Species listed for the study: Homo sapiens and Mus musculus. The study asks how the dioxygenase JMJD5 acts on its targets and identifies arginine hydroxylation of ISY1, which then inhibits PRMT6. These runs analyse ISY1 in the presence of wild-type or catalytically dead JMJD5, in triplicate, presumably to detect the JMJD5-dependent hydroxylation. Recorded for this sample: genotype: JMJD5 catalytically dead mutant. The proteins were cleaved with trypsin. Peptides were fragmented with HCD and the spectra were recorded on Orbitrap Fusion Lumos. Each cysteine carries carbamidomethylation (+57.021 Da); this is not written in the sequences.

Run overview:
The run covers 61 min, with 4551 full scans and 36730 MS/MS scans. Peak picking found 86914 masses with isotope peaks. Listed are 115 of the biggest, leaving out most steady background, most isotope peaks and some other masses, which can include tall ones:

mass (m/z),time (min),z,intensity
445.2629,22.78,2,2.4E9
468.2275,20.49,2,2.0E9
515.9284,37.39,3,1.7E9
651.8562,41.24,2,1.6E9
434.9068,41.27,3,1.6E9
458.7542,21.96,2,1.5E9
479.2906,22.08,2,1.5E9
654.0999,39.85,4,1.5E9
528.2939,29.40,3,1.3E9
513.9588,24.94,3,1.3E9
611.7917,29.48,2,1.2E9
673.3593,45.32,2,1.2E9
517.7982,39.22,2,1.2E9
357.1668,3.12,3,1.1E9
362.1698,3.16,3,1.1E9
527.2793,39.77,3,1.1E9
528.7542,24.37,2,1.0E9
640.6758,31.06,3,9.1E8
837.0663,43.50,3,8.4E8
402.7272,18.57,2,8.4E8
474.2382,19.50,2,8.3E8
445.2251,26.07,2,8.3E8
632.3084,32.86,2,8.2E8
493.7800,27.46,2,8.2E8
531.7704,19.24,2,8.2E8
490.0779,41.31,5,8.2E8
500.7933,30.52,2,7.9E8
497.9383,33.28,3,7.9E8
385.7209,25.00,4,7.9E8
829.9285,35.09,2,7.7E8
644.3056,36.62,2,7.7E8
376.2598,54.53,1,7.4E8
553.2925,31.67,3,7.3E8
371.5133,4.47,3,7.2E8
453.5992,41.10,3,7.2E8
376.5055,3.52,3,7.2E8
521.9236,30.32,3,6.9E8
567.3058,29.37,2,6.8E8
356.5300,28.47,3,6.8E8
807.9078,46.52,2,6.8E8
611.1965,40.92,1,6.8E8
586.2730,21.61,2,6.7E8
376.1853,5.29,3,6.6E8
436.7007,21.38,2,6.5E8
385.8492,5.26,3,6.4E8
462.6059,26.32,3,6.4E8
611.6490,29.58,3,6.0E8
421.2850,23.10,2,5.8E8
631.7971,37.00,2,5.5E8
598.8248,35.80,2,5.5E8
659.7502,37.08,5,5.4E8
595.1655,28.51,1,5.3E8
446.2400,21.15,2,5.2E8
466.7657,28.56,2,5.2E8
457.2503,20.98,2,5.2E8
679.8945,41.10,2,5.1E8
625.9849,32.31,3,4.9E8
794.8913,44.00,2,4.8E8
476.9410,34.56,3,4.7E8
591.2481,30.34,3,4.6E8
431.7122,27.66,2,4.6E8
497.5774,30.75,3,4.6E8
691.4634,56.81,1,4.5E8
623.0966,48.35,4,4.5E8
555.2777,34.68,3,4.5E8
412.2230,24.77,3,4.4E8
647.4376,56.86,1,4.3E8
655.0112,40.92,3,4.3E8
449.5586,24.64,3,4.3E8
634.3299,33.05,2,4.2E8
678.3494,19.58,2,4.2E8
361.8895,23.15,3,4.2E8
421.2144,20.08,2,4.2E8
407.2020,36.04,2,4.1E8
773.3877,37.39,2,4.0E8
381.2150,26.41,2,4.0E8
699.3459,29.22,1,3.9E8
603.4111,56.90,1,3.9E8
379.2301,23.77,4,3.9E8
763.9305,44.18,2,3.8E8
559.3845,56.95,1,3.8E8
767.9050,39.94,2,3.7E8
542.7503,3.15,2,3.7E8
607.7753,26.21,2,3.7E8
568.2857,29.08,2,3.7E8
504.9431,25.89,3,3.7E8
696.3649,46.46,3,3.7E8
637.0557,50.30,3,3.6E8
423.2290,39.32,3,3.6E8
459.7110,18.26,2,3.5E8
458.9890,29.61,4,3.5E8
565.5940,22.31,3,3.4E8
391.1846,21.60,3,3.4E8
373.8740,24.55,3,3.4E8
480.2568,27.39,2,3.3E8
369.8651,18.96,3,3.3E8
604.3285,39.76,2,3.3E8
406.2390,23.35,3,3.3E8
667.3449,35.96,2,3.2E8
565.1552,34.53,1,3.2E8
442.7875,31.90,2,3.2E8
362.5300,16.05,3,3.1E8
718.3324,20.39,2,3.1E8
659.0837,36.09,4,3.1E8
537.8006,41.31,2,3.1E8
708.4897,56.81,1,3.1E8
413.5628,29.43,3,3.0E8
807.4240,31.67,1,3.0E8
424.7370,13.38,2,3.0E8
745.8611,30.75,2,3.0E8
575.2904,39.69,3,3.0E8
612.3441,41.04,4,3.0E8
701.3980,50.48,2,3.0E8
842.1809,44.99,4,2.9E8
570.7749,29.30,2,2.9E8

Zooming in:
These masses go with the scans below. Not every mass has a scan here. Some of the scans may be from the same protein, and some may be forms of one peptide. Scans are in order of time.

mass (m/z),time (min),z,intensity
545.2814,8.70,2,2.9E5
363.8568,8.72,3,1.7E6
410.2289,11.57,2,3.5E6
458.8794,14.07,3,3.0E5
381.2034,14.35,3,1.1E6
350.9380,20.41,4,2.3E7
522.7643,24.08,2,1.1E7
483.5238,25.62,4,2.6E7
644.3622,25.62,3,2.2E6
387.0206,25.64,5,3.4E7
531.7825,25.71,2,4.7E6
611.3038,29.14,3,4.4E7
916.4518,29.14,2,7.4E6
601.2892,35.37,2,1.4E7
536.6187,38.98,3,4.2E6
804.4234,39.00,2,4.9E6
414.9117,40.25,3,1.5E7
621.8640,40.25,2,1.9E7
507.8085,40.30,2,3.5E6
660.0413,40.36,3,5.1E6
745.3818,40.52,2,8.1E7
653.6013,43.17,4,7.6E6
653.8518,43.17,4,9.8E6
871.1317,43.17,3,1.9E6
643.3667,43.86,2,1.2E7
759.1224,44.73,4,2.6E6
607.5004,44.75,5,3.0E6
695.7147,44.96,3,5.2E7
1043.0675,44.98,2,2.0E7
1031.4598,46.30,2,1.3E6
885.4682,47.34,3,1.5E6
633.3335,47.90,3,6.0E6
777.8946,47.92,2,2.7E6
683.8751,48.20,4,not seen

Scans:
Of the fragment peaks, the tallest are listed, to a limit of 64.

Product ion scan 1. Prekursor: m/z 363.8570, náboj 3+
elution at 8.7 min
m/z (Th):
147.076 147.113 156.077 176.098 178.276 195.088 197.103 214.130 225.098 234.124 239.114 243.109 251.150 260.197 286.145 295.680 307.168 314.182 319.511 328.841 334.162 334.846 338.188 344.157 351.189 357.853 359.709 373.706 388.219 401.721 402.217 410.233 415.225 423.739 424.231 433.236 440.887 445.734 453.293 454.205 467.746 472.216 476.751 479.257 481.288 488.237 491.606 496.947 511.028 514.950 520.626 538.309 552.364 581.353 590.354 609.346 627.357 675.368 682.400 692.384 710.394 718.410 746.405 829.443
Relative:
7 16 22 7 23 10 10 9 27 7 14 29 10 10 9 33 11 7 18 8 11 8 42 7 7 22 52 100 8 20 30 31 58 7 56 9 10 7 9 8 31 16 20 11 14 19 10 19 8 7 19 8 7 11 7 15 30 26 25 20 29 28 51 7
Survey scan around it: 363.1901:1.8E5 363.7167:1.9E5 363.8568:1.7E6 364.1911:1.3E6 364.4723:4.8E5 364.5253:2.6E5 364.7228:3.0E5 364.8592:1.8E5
Ions assigned:
* 373.706 = b8^2
* 415.225 = b9-H2O^2
* 424.231 = b9^2
* 746.405 = b8
* 338.188 = b7^2
* 467.746 = y10-H2O^2
* 243.109 = y2
* 718.410 = a8
* 225.098 = y2-H2O
* 675.368 = b7
* 357.853 = precursor-H2O^3
* 476.751 = y10^2
* 488.237 = b5-NH3
* 472.216 = y5
* 239.114 = int TH
* 334.162 = b3-NH3
* 195.088 = b2
* 214.130 = int GR
* 454.205 = y5-H2O
* 351.189 = b3
* 176.098 = b3^2
* 829.443 = b9-H2O
* 344.157 = y3
Top candidate: HGRPGIGATHS
Match confidence: 99%
Lower-ranked matches: none close
Source protein: Small ribosomal subunit protein uS19 (RPS15, P62841)

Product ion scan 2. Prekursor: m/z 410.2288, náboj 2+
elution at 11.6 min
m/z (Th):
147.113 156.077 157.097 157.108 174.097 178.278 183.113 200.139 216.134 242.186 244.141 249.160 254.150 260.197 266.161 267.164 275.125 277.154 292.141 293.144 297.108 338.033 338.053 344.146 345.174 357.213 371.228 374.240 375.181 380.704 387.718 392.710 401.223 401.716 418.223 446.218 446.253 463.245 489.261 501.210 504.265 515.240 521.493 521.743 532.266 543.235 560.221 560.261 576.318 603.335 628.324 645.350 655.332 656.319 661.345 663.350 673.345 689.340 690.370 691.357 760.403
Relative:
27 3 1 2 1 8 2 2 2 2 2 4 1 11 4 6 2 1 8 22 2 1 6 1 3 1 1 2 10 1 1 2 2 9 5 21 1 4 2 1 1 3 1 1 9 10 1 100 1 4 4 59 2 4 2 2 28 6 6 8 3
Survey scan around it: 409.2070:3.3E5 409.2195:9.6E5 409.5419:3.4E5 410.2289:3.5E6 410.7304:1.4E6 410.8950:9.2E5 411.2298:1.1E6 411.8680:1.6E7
Ions assigned:
* 560.261 = b5
* 645.350 = a6
* 673.345 = b6
* 147.113 = y1
* 446.218 = b4
* 260.197 = y2
* 543.235 = b5-NH3
* 375.181 = b3
* 532.266 = a5
* 401.716 = precursor-NH3^2
* 418.223 = a4
* 656.319 = b6-NH3
* 242.186 = y2-H2O
* 401.223 = precursor-H2O^2
* 663.350 = y6
* 655.332 = b6-H2O
* 244.141 = b2
* 374.240 = y3
* 576.318 = y5
* 357.213 = y3-NH3
Top candidate: RSMANLK
Match confidence: 99%
Lower-ranked matches: none close
Source protein: Protein WWC2 (WWC2, Q6AWC2)

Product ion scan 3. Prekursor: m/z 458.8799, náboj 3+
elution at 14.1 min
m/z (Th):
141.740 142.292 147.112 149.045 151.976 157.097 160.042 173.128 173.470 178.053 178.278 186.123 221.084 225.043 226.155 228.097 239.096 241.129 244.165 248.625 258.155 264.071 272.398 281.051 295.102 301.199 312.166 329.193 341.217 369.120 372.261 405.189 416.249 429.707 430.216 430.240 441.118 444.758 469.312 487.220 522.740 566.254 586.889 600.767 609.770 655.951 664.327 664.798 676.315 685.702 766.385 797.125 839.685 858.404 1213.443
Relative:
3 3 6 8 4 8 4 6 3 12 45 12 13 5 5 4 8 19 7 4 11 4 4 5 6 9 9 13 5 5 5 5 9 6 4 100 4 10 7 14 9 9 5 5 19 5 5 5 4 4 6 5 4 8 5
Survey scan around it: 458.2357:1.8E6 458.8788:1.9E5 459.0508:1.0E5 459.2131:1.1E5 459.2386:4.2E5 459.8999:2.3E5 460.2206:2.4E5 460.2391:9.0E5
Ions assigned: none
Top candidate: no reliable match

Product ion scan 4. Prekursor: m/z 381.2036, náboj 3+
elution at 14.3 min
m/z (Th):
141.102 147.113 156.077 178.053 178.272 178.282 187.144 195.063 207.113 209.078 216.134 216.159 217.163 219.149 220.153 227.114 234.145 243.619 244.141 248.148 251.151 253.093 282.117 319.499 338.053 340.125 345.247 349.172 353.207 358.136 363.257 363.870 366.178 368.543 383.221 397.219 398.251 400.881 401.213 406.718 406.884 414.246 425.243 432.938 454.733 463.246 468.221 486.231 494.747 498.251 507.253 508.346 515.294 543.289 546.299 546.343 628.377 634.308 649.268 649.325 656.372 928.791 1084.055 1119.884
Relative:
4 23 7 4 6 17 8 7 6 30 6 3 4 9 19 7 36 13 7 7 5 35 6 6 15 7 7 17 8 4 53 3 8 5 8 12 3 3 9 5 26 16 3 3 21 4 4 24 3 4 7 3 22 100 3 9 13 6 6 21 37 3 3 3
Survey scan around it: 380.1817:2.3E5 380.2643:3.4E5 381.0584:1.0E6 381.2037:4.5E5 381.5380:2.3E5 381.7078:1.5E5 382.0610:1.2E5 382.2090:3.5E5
Ions assigned:
* 543.289 = b5
* 656.372 = b6
* 234.145 = y2
* 253.093 = int HD
* 486.231 = y4
* 147.113 = y1
* 515.294 = a5
* 454.733 = b8^2
* 349.172 = y3
* 414.246 = b4
* 628.377 = a6
* 243.619 = y4^2
* 397.219 = b7^2
* 366.178 = int IHD
* 227.114 = b2-NH3
* 244.141 = b2
* 340.125 = int HDS
* 216.134 = y2-H2O
* 251.151 = int IH
* 498.251 = b9^2
* 468.221 = y4-H2O
Top candidate: SRLGEIHDSK
Match confidence: 99%
Lower-ranked matches: none close
Source protein: Phosphatidylinositol 3-kinase regulatory subunit gamma (PIK3R3, Q92569)

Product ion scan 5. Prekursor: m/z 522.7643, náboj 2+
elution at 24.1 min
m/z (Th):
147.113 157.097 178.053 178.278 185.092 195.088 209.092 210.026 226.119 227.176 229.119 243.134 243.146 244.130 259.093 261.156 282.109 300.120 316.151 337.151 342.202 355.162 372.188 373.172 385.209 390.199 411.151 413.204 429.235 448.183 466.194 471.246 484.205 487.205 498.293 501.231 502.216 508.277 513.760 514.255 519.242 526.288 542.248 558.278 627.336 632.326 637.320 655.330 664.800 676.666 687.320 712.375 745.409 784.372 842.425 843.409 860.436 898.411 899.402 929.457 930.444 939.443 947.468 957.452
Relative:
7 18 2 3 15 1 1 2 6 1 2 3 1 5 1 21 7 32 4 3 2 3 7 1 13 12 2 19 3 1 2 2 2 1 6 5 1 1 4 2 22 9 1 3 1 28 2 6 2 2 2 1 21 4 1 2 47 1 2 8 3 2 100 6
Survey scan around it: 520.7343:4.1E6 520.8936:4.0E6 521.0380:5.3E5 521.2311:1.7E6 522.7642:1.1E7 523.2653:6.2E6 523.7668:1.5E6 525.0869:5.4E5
Ions assigned:
* 947.468 = y8
* 860.436 = y7
* 300.120 = b3
* 632.326 = y5
* 519.242 = y4
* 261.156 = y2
* 745.409 = y6
* 413.204 = b4
* 157.097 = a2
* 185.092 = b2
* 385.209 = a4
* 390.199 = y3
* 526.288 = b5
* 929.457 = y8-H2O
* 147.113 = y1
* 372.188 = y3-H2O
* 282.109 = b3-H2O
* 498.293 = a5
* 655.330 = b6
* 501.231 = y4-H2O
* 244.130 = y2-NH3
* 784.372 = b7
* 316.151 = int SDL
* 513.760 = precursor-H2O^2
* 930.444 = y8-NH3
* 429.235 = int SDLL
* 243.134 = int LE
* 342.202 = int DLL
* 843.409 = y7-NH3
* 514.255 = precursor-NH3^2
* 471.246 = int DLLE
* 637.320 = b6-H2O
* 229.119 = int DL
* 842.425 = y7-H2O
* 259.093 = int EE
* 373.172 = y3-NH3
* 243.146 = y2-H2O
* 627.336 = a6
* 898.411 = b8
* 227.176 = int LL
* 508.277 = b5-H2O
* 502.216 = y4-NH3
Top candidate: PSDLLEENK
Match confidence: 99%
Lower-ranked matches: none close
Source protein: RalBP1-associated Eps domain-containing protein 1 (REPS1, Q96D71)

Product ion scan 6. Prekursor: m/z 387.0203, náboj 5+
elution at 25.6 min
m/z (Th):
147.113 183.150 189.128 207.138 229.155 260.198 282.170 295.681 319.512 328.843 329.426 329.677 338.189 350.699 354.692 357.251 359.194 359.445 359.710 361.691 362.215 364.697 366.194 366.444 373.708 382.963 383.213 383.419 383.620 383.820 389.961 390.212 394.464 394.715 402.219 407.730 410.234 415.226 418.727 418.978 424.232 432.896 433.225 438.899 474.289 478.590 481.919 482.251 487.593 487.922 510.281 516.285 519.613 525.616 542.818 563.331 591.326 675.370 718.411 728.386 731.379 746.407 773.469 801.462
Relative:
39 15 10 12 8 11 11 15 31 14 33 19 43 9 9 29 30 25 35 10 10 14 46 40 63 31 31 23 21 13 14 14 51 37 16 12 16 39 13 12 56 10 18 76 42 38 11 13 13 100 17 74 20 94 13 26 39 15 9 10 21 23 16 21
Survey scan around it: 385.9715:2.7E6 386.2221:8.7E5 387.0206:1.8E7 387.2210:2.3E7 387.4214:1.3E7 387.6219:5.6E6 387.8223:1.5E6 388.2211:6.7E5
Compared with scan 1, this peptide measures about 841.52 Da heavier. The peaks in common include that scan's b7, b7^2, b8, b8^2 and b9^2.
Ions assigned:
* 487.922 = b14^3
* 525.616 = b15^3
* 438.899 = b13^3
* 373.708 = b8^2
* 424.232 = b9^2
* 338.189 = b7^2
* 474.289 = y8^2
* 147.113 = y1
* 415.226 = b9-H2O^2
* 357.251 = y3
* 746.407 = b8
* 383.419 = precursor-H2O^5
* 731.379 = b14^2
* 383.620 = precursor-NH3^5
* 329.677 = b7-NH3^2
* 675.370 = b7
* 328.843 = b10^3
* 542.818 = y9^2
* 383.820 = precursor-NH3^5 M+1
* 260.198 = y2
* 362.215 = y9^3
* 718.411 = a8
Top candidate: HGRPGIGATHSSRFIPLK
Match confidence: 99%
Lower-ranked matches: none close
Source protein: Small ribosomal subunit protein uS19 (RPS15, P62841)

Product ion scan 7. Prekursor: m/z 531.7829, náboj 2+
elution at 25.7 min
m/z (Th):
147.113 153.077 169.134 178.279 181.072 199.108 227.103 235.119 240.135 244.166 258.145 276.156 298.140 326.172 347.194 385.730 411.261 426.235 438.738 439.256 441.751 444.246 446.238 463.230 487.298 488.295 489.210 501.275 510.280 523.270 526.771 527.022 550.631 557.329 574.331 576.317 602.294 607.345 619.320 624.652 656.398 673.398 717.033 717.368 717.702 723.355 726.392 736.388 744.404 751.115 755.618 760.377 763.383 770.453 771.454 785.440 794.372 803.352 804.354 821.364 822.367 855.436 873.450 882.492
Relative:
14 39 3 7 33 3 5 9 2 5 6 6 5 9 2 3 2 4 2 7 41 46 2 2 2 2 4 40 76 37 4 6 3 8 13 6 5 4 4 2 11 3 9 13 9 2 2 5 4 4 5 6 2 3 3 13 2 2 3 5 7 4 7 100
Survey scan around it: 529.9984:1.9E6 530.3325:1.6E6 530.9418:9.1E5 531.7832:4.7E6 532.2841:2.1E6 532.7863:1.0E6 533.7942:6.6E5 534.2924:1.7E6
Ions assigned:
* 882.492 = y8
* 444.246 = y4
* 441.751 = y8^2
* 153.077 = a1
* 523.270 = precursor-NH3^2
* 181.072 = b1
* 147.113 = y1
* 785.440 = y7
* 656.398 = y6
* 326.172 = int PEV
* 557.329 = y5
* 439.256 = int PEVL
* 258.145 = y2-H2O
* 276.156 = y2
* 227.103 = int PE
* 298.140 = int PAE
* 619.320 = b5
* 607.345 = int PEVLPA
* 426.235 = y4-H2O
* 199.108 = int PE-CO
* 347.194 = y3
Top candidate: [Carbamyl]-HPEVLPAEK
Match confidence: 90%
Lower-ranked matches: none close
Source protein: RalBP1-associated Eps domain-containing protein 1 (REPS1, Q96D71)

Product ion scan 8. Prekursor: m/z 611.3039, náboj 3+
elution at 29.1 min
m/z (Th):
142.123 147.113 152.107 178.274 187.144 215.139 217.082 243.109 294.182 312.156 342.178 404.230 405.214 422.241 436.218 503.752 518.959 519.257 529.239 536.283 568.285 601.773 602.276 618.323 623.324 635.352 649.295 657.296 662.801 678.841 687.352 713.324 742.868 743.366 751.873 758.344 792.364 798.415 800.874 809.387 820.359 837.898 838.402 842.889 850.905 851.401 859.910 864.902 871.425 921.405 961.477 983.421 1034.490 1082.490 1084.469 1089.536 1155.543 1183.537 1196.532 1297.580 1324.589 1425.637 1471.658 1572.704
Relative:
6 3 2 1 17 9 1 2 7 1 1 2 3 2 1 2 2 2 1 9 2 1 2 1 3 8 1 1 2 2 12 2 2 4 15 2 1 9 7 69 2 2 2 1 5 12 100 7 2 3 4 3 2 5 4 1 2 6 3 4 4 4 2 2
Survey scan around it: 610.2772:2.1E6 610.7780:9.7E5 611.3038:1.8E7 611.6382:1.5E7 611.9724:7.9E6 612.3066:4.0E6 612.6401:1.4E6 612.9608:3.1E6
Ions assigned:
* 859.910 = y13^2
* 809.387 = y12^2
* 187.144 = a2
* 751.873 = y11^2
* 687.352 = y10^2
* 851.401 = y13-NH3^2
* 215.139 = b2
* 536.283 = y4
* 798.415 = y6
* 635.352 = y5
* 294.182 = y2
* 800.874 = y12-NH3^2
* 850.905 = y13-H2O^2
* 743.366 = b6
* 961.477 = y7
* 147.113 = y1
* 405.214 = y3-NH3
* 623.324 = y9^2
* 678.841 = y10-NH3^2
* 1034.490 = b8
* 243.109 = int NQ
* 742.868 = y11-H2O^2
* 519.257 = y4-NH3
* 422.241 = y3
* 871.425 = b7
* 404.230 = y3-H2O
* 1089.536 = y8
* 529.239 = int DEQR
* 618.323 = y5-NH3
* 217.082 = int TD
* 312.156 = b3-H2O
* 436.218 = b7^2
* 342.178 = int VNQ
Top candidate: ITDEQRQYYVNQFK
Match confidence: 99%
Lower-ranked matches: none close
Source protein: RalBP1-associated Eps domain-containing protein 1 (REPS1, Q96D71)

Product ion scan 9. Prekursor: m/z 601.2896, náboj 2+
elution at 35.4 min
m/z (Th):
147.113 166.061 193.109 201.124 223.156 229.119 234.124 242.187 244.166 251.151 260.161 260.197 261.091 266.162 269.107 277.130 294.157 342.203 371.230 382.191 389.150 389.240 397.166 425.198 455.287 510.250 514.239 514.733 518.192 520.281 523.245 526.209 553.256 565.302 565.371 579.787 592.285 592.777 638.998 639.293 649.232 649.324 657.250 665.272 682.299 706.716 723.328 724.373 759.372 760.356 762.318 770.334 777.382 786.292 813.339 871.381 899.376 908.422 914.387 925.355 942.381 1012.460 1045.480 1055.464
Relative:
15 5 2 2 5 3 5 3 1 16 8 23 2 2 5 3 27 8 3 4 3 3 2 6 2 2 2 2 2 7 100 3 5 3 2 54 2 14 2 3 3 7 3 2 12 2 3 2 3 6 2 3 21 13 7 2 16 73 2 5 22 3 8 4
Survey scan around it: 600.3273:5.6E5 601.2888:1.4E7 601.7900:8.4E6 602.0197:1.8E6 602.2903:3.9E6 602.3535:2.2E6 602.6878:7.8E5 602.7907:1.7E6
Ions assigned:
* 523.245 = y8^2
* 908.422 = y7
* 294.157 = b2
* 260.197 = y2
* 942.381 = b7
* 777.382 = y6
* 147.113 = y1
* 592.777 = precursor-NH3^2
* 682.299 = b5
* 1045.480 = y8
* 520.281 = y4
* 813.339 = b6
* 649.324 = y5
* 760.356 = y6-NH3
* 425.198 = b3
* 269.107 = int HM
* 553.256 = b4
* 925.355 = b7-NH3
* 1055.464 = b8
* 389.240 = y3
* 759.372 = y6-H2O
* 371.230 = y3-H2O
* 242.187 = y2-H2O
* 277.130 = b4^2
* 389.150 = int MQE
* 526.209 = int HMQE
* 518.192 = int QEME
* 665.272 = b5-NH3
* 914.387 = a7
* 514.239 = y8-H2O^2
* 514.733 = y8-NH3^2
* 261.091 = int EM
* 266.162 = a2
* 592.285 = precursor-H2O^2
* 397.166 = int HMQ
Top candidate: [Carbamyl]-IHMQEMELK
Match confidence: 90%
Lower-ranked matches: none close
Source protein: RalBP1-associated Eps domain-containing protein 1 (REPS1, Q96D71)

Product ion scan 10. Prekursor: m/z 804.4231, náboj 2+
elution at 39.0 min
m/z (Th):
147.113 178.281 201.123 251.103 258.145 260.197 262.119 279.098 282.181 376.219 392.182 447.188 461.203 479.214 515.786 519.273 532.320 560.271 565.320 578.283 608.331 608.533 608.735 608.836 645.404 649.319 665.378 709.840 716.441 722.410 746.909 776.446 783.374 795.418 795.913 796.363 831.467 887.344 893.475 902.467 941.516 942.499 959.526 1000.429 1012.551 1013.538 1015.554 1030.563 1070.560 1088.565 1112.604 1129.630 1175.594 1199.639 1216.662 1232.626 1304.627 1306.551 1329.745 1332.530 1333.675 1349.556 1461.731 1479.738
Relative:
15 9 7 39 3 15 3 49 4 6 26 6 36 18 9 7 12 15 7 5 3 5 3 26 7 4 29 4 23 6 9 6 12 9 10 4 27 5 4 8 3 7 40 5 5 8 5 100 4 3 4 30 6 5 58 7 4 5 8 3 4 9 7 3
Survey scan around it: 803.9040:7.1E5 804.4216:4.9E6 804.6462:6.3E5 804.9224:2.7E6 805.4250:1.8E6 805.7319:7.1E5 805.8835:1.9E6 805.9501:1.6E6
Ions assigned:
* 1030.563 = y9
* 1216.662 = y11
* 279.098 = b2
* 959.526 = y8
* 251.103 = a2
* 461.203 = b4-H2O
* 1129.630 = y10
* 665.378 = y12^2
* 831.467 = y7
* 608.836 = y11^2
* 392.182 = b3
* 716.441 = y6
* 479.214 = b4
* 147.113 = y1
* 560.271 = b5-H2O
* 532.320 = y4
* 795.913 = precursor-NH3^2
* 746.909 = y13^2
* 795.418 = precursor-H2O^2
* 515.786 = y9^2
* 1013.538 = y9-NH3
* 1329.745 = y12
* 942.499 = y8-NH3
* 645.404 = y5
* 1232.626 = b11
* 565.320 = y10^2
* 1461.731 = b13
* 201.123 = int LS
* 376.219 = y3
* 1199.639 = y11-NH3
* 1012.551 = y9-H2O
* 578.283 = b5
* 649.319 = b6
* 1333.675 = b12
* 1112.604 = y10-NH3
* 258.145 = y2-NH3
* 941.516 = y8-H2O
Top candidate: DYLSVAQDALRTQK
Match confidence: 99%
Lower-ranked matches: none close
Source protein: Protein WWC2 (WWC2, Q6AWC2)

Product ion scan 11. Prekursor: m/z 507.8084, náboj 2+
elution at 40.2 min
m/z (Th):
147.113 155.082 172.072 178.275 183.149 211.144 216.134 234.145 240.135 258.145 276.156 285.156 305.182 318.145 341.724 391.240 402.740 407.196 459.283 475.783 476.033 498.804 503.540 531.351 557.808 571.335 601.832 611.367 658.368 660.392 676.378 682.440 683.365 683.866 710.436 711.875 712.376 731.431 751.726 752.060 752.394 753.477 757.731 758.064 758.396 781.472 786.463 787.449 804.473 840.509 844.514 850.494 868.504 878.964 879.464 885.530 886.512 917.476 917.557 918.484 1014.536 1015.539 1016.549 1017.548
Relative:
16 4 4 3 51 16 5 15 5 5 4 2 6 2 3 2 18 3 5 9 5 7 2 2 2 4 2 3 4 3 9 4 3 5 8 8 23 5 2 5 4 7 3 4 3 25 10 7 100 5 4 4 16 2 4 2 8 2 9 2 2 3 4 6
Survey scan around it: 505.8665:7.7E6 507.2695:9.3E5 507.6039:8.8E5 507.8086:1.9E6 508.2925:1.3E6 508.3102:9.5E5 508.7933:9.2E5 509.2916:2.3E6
Ions assigned:
* 804.473 = y7
* 183.149 = a2
* 781.472 = b7
* 402.740 = y7^2
* 211.144 = b2
* 868.504 = b8
* 147.113 = y1
* 234.145 = y2
* 786.463 = y7-H2O
* 917.557 = y8
* 710.436 = b6
* 787.449 = y7-NH3
* 753.477 = a7
* 498.804 = precursor-H2O^2
* 305.182 = y3
* 840.509 = a8
* 459.283 = y8^2
* 240.135 = int VAS-H2O
* 216.134 = y2-H2O
* 258.145 = int VAS
* 658.368 = int PRFVAS
* 682.440 = a6
* 850.494 = b8-H2O
* 571.335 = int PRFVA
* 611.367 = b5
* 391.240 = b7^2
Top candidate: PLPRFVASK
Match confidence: 99%
Lower-ranked matches: none close
Source protein: RalBP1-associated Eps domain-containing protein 1 (REPS1, Q96D71)

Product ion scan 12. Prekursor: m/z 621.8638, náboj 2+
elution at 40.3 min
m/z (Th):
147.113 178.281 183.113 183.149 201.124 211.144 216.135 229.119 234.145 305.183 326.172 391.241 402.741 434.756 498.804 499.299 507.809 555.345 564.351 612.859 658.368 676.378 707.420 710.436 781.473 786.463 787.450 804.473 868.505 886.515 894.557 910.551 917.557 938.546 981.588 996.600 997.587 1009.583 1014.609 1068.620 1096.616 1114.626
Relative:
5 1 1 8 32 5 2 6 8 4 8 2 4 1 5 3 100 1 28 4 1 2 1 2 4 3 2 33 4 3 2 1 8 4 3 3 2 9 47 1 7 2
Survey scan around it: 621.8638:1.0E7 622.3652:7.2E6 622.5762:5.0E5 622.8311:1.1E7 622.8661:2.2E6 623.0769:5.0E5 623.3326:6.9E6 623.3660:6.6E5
Against scan 11, this peptide measures about 228.11 Da heavier. Recurring here: that scan's y1, y2, y3, y7, y7^2 and y8. Shifted by that mass: that scan's b6 to 938.546 (b8 here), b7 to 1009.583 (b9 here), b8 to 1096.616 (b10 here).
Ions assigned:
* 507.809 = y9^2
* 1014.609 = y9
* 804.473 = y7
* 201.124 = a2
* 564.351 = y10^2
* 1009.583 = b9
* 234.145 = y2
* 183.149 = int LP-CO
* 917.557 = y8
* 326.172 = b3
* 1096.616 = b10
* 229.119 = b2
* 211.144 = int LP
* 147.113 = y1
* 498.804 = y9-H2O^2
* 938.546 = b8
* 402.741 = y7^2
* 305.183 = y3
* 612.859 = precursor-H2O^2
* 786.463 = y7-H2O
* 981.588 = a9
* 499.299 = y9-NH3^2
* 996.600 = y9-H2O
* 787.450 = y7-NH3
* 710.436 = int PLPRFV
* 216.135 = y2-H2O
* 997.587 = y9-NH3
* 910.551 = a8
* 658.368 = int PRFVAS
* 555.345 = y10-H2O^2
* 1068.620 = a10
* 707.420 = y6
Top candidate: DLPLPRFVASK
Match confidence: 99%
Lower-ranked matches: none close
Source protein: RalBP1-associated Eps domain-containing protein 1 (REPS1, Q96D71)

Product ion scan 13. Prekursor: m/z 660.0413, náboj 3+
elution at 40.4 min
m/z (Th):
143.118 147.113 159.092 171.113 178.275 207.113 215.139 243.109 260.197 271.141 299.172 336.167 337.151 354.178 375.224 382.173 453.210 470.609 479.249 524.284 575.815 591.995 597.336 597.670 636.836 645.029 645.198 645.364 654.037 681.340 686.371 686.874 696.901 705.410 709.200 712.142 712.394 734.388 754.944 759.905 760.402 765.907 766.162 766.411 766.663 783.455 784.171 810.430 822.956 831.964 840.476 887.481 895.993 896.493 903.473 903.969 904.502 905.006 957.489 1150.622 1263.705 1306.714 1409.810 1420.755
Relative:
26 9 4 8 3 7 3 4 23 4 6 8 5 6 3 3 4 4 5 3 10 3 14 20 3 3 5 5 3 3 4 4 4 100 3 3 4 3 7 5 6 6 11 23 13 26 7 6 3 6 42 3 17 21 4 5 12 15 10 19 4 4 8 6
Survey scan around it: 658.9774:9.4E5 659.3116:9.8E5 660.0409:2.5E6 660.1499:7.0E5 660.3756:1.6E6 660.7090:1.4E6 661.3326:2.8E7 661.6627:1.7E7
Ions assigned:
* 705.410 = y12^2
* 840.476 = y15^2
* 783.455 = y14^2
* 143.118 = a2
* 260.197 = y2
* 896.493 = y16-NH3^2 M+1
* 895.993 = y16-NH3^2
* 905.006 = y16^2 M+1
* 904.502 = y16^2
* 147.113 = y1
* 171.113 = b2
* 1409.810 = y12
* 754.944 = y13^2
* 299.172 = b3
* 831.964 = y15-NH3^2
* 453.210 = b5-NH3
* 271.141 = int NGV
* 243.109 = int QN
* 696.901 = y12-NH3^2
* 375.224 = y3
* 654.037 = precursor-H2O^3
Top candidate: GLQNGVPGLRLIQQEDIK
Match confidence: 90%
Lower-ranked matches: none close
Source protein: L-2-hydroxyglutarate dehydrogenase, mitochondrial (L2HGDH, Q9H9P8)

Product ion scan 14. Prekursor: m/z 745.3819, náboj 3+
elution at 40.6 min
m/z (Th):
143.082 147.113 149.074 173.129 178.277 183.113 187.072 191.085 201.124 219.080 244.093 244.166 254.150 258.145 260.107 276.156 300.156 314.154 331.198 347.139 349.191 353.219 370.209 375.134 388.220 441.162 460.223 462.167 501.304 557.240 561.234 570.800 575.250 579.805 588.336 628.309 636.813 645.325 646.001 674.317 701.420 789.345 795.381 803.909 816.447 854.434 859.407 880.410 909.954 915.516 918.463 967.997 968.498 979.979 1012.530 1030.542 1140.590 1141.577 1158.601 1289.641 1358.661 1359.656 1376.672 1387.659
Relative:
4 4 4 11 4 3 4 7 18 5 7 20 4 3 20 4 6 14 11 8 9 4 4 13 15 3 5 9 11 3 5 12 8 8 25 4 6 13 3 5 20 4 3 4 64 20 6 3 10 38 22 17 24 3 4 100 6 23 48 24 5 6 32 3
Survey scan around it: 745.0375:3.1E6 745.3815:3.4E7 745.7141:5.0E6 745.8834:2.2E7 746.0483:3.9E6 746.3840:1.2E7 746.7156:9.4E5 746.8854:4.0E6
Ions assigned:
* 968.498 = y17^2 M+1
* 918.463 = y16^2
* 854.434 = y15^2
* 967.997 = y17^2
* 909.954 = y16-NH3^2
* 300.156 = b3
* 187.072 = b2
* 803.909 = y14^2
* 276.156 = y2
* 147.113 = y1
* 880.410 = y8
* 258.145 = y2-H2O
Top candidate: EGIVQTEQIRSLSEAMSVEK
Match confidence: 90%
Lower-ranked matches: none close
Source protein: Parafibromin (CDC73, Q6P1J9)
Probable co-eluting peptide: ISMQDVDLSLGSPK (2+, m/z 745.38): b2 201.124, y2 244.166, y3 331.198, y4 388.220, b4 460.223, y5 501.304, b5 575.250, y6 588.336, b6 674.317, y7 701.420, b7 789.345, y8 816.447, y9 915.516, y10 1030.542, y11 1158.601, y12 1289.641, y13 1376.672

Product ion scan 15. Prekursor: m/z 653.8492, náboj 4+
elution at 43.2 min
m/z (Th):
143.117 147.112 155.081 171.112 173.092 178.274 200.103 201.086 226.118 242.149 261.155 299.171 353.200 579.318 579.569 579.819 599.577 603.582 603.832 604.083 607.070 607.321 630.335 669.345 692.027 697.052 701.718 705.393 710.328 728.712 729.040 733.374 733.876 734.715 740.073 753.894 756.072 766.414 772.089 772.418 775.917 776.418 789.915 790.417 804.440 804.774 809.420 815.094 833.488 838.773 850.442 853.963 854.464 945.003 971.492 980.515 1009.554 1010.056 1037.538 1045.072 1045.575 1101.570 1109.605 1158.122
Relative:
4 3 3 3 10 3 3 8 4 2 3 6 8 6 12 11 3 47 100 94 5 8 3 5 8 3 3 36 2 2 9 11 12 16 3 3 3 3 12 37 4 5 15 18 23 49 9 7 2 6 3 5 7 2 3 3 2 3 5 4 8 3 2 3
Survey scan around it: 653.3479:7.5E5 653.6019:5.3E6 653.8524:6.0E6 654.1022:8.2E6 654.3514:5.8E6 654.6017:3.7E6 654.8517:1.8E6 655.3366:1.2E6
Ions assigned:
* 804.774 = y21^3
* 772.418 = y20^3
* 705.393 = y6
* 173.092 = a2
* 201.086 = b2
* 353.200 = y6^2
* 1045.575 = y18^2 M+1
* 299.171 = int NAL
* 1045.072 = y18^2
* 1010.056 = y17^2 M+1
* 147.112 = y1
* 1158.122 = y20^2
* 697.052 = y18^3
* 740.073 = y19^3
* 1109.605 = y19^2
* 1009.554 = y17^2
* 833.488 = y7
Top candidate: AEPPQ[Deamidated]AMNALMRLNQLKPGLQYK
Match confidence: 25%
Lower-ranked matches: AEPPQAMN[Deamidated]ALMRLNQLKPGLQYK (25%); AEPPQAMNALMRLN[Deamidated]QLKPGLQYK (15%)
Source protein: Interleukin enhancer-binding factor 3 (ILF3, Q12906), if the peptide is right

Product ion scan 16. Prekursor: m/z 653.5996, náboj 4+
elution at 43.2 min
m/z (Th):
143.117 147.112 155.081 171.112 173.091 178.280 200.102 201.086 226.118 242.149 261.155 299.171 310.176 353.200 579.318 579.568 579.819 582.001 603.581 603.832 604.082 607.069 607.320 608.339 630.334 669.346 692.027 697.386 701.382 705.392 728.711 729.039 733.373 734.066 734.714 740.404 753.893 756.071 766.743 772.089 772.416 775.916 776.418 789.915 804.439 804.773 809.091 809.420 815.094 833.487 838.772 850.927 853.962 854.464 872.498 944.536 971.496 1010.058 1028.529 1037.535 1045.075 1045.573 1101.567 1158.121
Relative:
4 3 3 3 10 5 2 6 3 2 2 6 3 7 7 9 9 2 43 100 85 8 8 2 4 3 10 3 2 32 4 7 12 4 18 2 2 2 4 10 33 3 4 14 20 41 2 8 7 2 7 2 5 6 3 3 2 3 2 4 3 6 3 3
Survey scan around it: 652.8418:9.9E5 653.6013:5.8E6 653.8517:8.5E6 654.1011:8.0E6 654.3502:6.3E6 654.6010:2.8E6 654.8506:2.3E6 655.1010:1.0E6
Ions assigned:
* 603.832 = y21^4 M+1
* 604.082 = y21^4 M+2
* 603.581 = y21^4
* 804.773 = y21^3 M+1
* 705.392 = y6
* 804.439 = y21^3
* 772.089 = y20^3
* 173.091 = a2
* 579.819 = y20^4 M+2
* 579.568 = y20^4 M+1
* 353.200 = y6^2
* 579.318 = y20^4
* 201.086 = b2
* 1045.573 = y18^2 M+1
* 147.112 = y1
* 1045.075 = y18^2
* 310.176 = y2
* 608.339 = y5
* 833.487 = y7
Top candidate: AEPPQAMNALMRLNQLKPGLQYK
Match confidence: 90%
Lower-ranked matches: none close
Source protein: Interleukin enhancer-binding factor 3 (ILF3, Q12906)

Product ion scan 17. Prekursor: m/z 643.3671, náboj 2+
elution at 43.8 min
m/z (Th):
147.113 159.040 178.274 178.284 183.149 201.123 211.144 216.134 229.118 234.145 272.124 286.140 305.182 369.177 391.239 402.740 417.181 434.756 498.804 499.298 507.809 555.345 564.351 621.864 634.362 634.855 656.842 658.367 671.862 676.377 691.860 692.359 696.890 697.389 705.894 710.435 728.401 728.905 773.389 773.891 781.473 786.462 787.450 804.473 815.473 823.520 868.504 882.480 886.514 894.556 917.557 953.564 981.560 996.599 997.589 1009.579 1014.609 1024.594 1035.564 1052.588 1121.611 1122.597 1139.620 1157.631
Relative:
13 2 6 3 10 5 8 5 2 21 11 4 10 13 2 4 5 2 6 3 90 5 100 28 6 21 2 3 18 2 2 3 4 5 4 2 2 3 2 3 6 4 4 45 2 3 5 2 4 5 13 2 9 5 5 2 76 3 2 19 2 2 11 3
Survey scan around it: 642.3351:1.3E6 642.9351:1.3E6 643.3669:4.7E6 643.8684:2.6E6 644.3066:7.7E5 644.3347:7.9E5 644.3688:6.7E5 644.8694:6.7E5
Relative to scan 12, the neutral mass is about 43.01 Da heavier. Recurring here: that scan's y2, y3, y7, y7^2, y8, y9, y9^2 and y10^2. Shifted by that mass: that scan's b2 to 272.124, b3 to 369.177, b8 to 981.560, b9 to 1052.588, b10 to 1139.620.
Ions assigned:
* 564.351 = y10^2
* 507.809 = y9^2
* 1014.609 = y9
* 804.473 = y7
* 634.855 = precursor-NH3^2
* 234.145 = y2
* 1052.588 = b9
* 147.113 = y1
* 917.557 = y8
* 369.177 = b3
* 1139.620 = b10
* 272.124 = b2
* 183.149 = int LP-CO
* 305.182 = y3
* 981.560 = b8
* 211.144 = int LP
* 498.804 = y9-H2O^2
* 634.362 = precursor-H2O^2
* 996.599 = y9-H2O
* 216.134 = y2-H2O
* 997.589 = y9-NH3
* 555.345 = y10-H2O^2
* 786.462 = y7-H2O
* 402.740 = y7^2
* 787.450 = y7-NH3
* 499.298 = y9-NH3^2
* 1024.594 = a9
* 658.367 = int PRFVAS
* 882.480 = b7
* 710.435 = int PLPRFV
* 159.040 = b1
* 1035.564 = b9-NH3
* 1122.597 = b10-NH3
* 1121.611 = b10-H2O
Top candidate: [Carbamyl]-DLPLPRFVASK
Match confidence: 90%
Lower-ranked matches: none close
Source protein: RalBP1-associated Eps domain-containing protein 1 (REPS1, Q96D71)

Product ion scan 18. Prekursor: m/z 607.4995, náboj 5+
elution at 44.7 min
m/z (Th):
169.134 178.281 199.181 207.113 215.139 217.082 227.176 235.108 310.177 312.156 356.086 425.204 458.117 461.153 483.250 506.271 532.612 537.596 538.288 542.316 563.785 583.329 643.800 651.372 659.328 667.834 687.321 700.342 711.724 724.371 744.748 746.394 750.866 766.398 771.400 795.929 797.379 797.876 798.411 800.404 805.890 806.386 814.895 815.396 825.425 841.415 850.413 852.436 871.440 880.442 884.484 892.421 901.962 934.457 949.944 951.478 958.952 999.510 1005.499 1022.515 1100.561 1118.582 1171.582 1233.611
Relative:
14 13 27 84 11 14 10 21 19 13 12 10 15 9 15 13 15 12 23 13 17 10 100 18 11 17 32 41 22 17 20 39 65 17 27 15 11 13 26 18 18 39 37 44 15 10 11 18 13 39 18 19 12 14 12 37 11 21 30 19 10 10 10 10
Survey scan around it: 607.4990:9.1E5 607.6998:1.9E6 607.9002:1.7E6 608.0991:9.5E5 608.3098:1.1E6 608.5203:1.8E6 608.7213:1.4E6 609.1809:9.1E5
Ions assigned:
* 643.800 = y11^2
* 207.113 = a2
* 750.866 = y13^2
* 815.396 = y14^2 M+1
* 700.342 = y12^2
* 806.386 = y14-NH3^2
* 814.895 = y14^2
* 1005.499 = b9
* 199.181 = int IL-CO
* 235.108 = b2
* 892.421 = b8
* 805.890 = y14-H2O^2
* 563.785 = y10^2
* 667.834 = b12^2
* 217.082 = int DT
* 506.271 = y9^2
* 949.944 = y17-NH3^2
* 215.139 = int TI
* 850.413 = y15^2
* 227.176 = int IL
* 1233.611 = b11
* 1118.582 = b10
Top candidate: AYDTVREGILDTAQTICDVASRGHEQK
Match confidence: 99%
Lower-ranked matches: none close
Source protein: Autophagy-related protein 2 homolog A (ATG2A, Q2TAZ0)

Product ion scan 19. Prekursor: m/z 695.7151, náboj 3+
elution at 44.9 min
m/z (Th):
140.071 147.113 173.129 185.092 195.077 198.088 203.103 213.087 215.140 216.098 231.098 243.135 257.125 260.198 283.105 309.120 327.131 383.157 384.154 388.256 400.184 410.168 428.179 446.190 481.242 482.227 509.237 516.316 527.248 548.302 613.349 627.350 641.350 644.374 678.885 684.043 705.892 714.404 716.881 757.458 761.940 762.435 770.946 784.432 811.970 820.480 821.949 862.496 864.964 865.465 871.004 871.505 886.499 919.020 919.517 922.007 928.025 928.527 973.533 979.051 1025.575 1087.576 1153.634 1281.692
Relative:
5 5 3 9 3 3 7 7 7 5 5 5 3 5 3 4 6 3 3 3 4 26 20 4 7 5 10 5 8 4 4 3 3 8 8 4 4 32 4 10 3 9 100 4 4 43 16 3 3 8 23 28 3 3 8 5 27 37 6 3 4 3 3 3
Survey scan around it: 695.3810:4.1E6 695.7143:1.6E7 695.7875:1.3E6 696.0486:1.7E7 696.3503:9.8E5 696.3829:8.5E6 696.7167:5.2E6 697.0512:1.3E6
Ions assigned:
* 770.946 = y13^2
* 820.480 = y14^2
* 928.527 = y16^2 M+1
* 714.404 = y12^2
* 871.505 = y15^2 M+1
* 928.025 = y16^2
* 871.004 = y15^2
* 428.179 = b4-H2O
* 757.458 = y6
* 762.435 = y13-NH3^2
* 678.885 = y11^2
* 527.248 = b5-H2O
* 919.517 = y16-NH3^2
* 644.374 = y5
* 213.087 = b2-H2O
* 215.140 = int EL-CO
* 203.103 = a2
* 327.131 = b3-H2O
* 973.533 = y8
* 147.113 = y1
* 260.198 = y2
* 216.098 = int TN
* 231.098 = b2
* 516.316 = y4
* 243.135 = int EL
* 446.190 = b4
* 811.970 = y14-NH3^2
* 705.892 = y12-NH3^2
* 761.940 = y13-H2O^2
* 886.499 = y7
* 627.350 = y5-NH3
* 1087.576 = y9
* 388.256 = y3
* 919.020 = y16-H2O^2
* 862.496 = y15-NH3^2
* 198.088 = int TN-H2O
* 257.125 = int QQ
Top candidate: ETNTVLARLNSELQQQLK
Match confidence: 99%
Lower-ranked matches: none close
Source protein: RalBP1-associated Eps domain-containing protein 1 (REPS1, Q96D71)

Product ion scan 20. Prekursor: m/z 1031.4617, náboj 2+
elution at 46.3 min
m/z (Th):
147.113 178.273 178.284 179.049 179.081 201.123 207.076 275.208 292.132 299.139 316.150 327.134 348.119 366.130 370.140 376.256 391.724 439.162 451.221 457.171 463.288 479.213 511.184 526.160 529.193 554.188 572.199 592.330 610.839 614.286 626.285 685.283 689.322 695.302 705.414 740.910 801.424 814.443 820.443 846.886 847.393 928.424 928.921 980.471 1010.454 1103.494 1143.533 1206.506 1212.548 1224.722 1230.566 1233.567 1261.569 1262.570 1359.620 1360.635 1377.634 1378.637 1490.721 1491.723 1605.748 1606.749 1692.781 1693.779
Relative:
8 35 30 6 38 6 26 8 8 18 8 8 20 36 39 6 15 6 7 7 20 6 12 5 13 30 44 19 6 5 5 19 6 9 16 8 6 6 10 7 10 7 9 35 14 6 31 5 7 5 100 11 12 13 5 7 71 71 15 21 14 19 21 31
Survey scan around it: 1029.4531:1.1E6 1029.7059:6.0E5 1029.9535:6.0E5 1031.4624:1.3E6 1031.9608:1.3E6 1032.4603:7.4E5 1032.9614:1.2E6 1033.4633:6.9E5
Ions assigned:
* 1230.566 = y10
* 1378.637 = y11 M+1
* 1377.634 = y11
* 572.199 = b4
* 370.140 = b2
* 179.081 = a1
* 366.130 = int YSD
* 980.471 = y8
* 1143.533 = y9
* 1693.779 = y14 M+1
* 554.188 = b4-H2O
* 207.076 = b1
* 1692.781 = y14
* 1491.723 = y12 M+1
* 348.119 = int YSD-H2O
* 463.288 = y4
* 592.330 = y5
* 1606.749 = y13 M+1
* 685.283 = b5
* 705.414 = y6
* 1490.721 = y12
* 1605.748 = y13
* 847.393 = y14^2 M+1
* 820.443 = y7
* 928.921 = y15^2 M+1
* 275.208 = y2
* 316.150 = int SDL
* 147.113 = y1
* 928.424 = y15^2
* 846.886 = y14^2
* 1212.548 = y10-H2O
* 457.171 = b3
* 479.213 = int YSDL
* 439.162 = b3-H2O
* 689.322 = y11^2
* 376.256 = y3
* 1359.620 = y11-H2O
* 526.160 = int SYCD
Top candidate: [Carbamyl]-YYSDLFSYCDIESTKK
Match confidence: 90%
Lower-ranked matches: none close
Source protein: RalBP1-associated Eps domain-containing protein 1 (REPS1, Q96D71)

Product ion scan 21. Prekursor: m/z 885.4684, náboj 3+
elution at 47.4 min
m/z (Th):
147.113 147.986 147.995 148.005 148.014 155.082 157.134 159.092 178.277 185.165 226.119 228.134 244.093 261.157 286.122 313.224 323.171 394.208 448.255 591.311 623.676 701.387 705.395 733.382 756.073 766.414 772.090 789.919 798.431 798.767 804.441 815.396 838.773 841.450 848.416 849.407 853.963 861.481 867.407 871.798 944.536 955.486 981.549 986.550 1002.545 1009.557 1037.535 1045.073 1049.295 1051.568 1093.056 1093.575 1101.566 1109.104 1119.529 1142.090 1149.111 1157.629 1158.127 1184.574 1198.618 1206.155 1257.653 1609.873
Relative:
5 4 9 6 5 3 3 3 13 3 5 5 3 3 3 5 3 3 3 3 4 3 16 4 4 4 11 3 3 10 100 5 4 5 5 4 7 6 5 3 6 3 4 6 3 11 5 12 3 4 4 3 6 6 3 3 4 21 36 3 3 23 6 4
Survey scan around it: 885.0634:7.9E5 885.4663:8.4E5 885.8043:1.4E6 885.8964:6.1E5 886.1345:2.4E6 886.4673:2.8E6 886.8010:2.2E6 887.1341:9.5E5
Ions assigned:
* 804.441 = y21^3
* 1158.127 = y20^2 M+1
* 1206.155 = y21^2
* 1157.629 = y20^2
* 705.395 = y6
* 1045.073 = y18^2
* 772.090 = y20^3
* 1009.557 = y17^2
* 147.113 = y1
* 1149.111 = y20-NH3^2
* 323.171 = int PPQ
* 244.093 = b2
* 591.311 = y5-NH3
* 394.208 = int PPQA
Top candidate: [Carbamyl]-AEPPQAMNALMRLNQLKPGLQYK
Match confidence: 35%
Lower-ranked matches: none close
Source protein: Interleukin enhancer-binding factor 3 (ILF3, Q12906), if the peptide is right

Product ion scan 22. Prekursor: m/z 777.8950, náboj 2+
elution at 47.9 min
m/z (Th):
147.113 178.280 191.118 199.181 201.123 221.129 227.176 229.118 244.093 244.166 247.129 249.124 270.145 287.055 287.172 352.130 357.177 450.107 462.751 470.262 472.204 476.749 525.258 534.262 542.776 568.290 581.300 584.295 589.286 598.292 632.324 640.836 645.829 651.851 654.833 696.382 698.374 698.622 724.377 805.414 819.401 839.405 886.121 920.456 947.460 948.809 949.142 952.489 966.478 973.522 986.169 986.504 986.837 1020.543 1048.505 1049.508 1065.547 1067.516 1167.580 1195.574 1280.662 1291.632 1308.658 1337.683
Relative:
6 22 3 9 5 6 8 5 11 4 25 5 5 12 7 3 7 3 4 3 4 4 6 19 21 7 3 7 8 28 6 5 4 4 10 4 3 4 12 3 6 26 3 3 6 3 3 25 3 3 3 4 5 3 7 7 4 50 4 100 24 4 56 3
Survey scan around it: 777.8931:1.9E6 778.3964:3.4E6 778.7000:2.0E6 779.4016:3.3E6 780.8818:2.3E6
Ions assigned:
* 1195.574 = b10
* 1308.658 = b11
* 1067.516 = b9
* 598.292 = b10^2
* 839.405 = b7
* 952.489 = b8
* 247.129 = y2
* 1280.662 = a11
* 534.262 = b9^2
* 724.377 = b6
* 244.093 = int DQ
* 654.833 = b11^2
* 199.181 = int LL-CO
* 589.286 = b10-H2O^2
* 227.176 = int LL
* 357.177 = int LDQ
* 568.290 = b4
* 1049.508 = b9-H2O
* 525.258 = b9-H2O^2
* 221.129 = a2
* 229.118 = y2-H2O
* 249.124 = b2
* 476.749 = b8^2
* 1291.632 = b11-NH3
* 472.204 = int DLDQ
* 696.382 = a6
* 1167.580 = a10
* 645.829 = b11-H2O^2
* 470.262 = y4-H2O
* 698.374 = y6-H2O
Top candidate: FTYRGVDLDQLLD
Match confidence: 99%
Lower-ranked matches: none close
Source protein: Small ribosomal subunit protein uS19 (RPS15, P62841)

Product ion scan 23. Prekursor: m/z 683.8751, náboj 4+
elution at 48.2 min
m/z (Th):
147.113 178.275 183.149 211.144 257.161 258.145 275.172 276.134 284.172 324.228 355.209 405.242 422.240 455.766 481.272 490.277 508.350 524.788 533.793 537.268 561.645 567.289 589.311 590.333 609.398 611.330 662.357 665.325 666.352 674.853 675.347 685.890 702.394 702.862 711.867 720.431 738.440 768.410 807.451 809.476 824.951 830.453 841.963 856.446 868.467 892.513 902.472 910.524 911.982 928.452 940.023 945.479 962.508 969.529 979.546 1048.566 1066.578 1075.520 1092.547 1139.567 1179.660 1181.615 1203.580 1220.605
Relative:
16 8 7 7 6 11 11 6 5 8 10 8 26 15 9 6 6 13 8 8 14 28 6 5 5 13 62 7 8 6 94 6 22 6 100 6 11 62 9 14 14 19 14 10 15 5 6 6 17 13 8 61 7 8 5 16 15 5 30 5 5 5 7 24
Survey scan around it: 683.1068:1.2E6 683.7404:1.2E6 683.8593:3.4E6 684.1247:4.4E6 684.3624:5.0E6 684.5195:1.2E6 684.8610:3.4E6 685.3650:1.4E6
Ions assigned:
* 711.867 = y13^2
* 768.410 = y14^2
* 567.289 = y5
* 911.982 = y17^2
* 147.113 = y1
* 868.467 = y16^2
* 1066.578 = b11-H2O
* 824.951 = y15^2
* 809.476 = b8
* 738.440 = b7
* 355.209 = y3
* 666.352 = y6
* 324.228 = b3
* 211.144 = b2
* 962.508 = y18^2
* 183.149 = a2
* 910.524 = b9
* 702.862 = y13-H2O^2
* 720.431 = b7-H2O
* 508.350 = b5
* 609.398 = b6
* 979.546 = b10-H2O
* 284.172 = y2
* 1179.660 = b12-H2O
* 892.513 = b9-H2O
Top candidate: PLILATEATSSLLGGMRNQIVPDAHK
Match confidence: 99%
Lower-ranked matches: none close
Source protein: Autophagy-related protein 2 homolog A (ATG2A, Q2TAZ0)

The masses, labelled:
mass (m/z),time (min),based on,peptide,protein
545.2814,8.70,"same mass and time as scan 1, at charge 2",HGRPGIGATHS,RPS15
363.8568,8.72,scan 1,HGRPGIGATHS,RPS15
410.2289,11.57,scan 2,RSMANLK,WWC2
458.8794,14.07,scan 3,no label,-
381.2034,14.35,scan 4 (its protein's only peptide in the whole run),SRLGEIHDSK,PIK3R3 (rests on one peptide)
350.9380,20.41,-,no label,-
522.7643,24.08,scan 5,PSDLLEENK,REPS1
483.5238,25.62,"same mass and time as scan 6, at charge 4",HGRPGIGATHSSRFIPLK,RPS15
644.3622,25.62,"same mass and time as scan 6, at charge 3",HGRPGIGATHSSRFIPLK,RPS15
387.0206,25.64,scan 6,HGRPGIGATHSSRFIPLK,RPS15
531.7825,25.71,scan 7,[Carbamyl]-HPEVLPAEK,REPS1
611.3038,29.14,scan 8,ITDEQRQYYVNQFK,REPS1
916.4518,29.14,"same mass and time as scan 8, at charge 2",ITDEQRQYYVNQFK,REPS1
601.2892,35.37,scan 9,[Carbamyl]-IHMQEMELK,REPS1
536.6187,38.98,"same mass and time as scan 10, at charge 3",DYLSVAQDALRTQK,WWC2
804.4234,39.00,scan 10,DYLSVAQDALRTQK,WWC2
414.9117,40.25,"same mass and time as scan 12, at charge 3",DLPLPRFVASK,REPS1
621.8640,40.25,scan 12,DLPLPRFVASK,REPS1
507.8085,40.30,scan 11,PLPRFVASK,REPS1
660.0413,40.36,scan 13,GLQNGVPGLRLIQQEDIK,L2HGDH
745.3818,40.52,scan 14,EGIVQTEQIRSLSEAMSVEK,CDC73
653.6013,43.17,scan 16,AEPPQAMNALMRLNQLKPGLQYK,ILF3
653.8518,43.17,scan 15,AEPPQ[Deamidated]AMNALMRLNQLKPGLQYK (only a guess),"ILF3, if the peptide is right"
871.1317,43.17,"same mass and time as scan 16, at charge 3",AEPPQAMNALMRLNQLKPGLQYK,ILF3
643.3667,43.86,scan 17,[Carbamyl]-DLPLPRFVASK,REPS1
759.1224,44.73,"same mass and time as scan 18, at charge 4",AYDTVREGILDTAQTICDVASRGHEQK,ATG2A
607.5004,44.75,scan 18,AYDTVREGILDTAQTICDVASRGHEQK,ATG2A
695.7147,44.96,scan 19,ETNTVLARLNSELQQQLK,REPS1
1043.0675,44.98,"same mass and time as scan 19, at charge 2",ETNTVLARLNSELQQQLK,REPS1
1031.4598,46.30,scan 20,[Carbamyl]-YYSDLFSYCDIESTKK,REPS1
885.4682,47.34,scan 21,[Carbamyl]-AEPPQAMNALMRLNQLKPGLQYK (only a guess),"ILF3, if the peptide is right"
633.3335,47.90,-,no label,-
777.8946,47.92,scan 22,FTYRGVDLDQLLD,RPS15
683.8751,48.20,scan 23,PLILATEATSSLLGGMRNQIVPDAHK,ATG2A

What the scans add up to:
- Scans 1, 6 and 22: 3 peptides of Small ribosomal subunit protein uS19 (RPS15, P62841). These scans cover residues 15-27 and 128-145 of its 145 residues.
- Scans 2 and 10: 2 peptides of Protein WWC2 (WWC2, Q6AWC2). These scans cover residues 102-115 and 317-323 of its 1192 residues.
- Scans 5, 7, 8, 9, 11, 12, 17, 19 and 20: 8 peptides of RalBP1-associated Eps domain-containing protein 1 (REPS1, Q96D71). These scans cover residues 13-28, 95-105, 281-294, 463-471, 488-496, 652-660 and 757-774 of its 796 residues.
- Scans 18 and 23: 2 peptides of Autophagy-related protein 2 homolog A (ATG2A, Q2TAZ0). These scans cover residues 1854-1880 and 1900-1925 of its 1938 residues.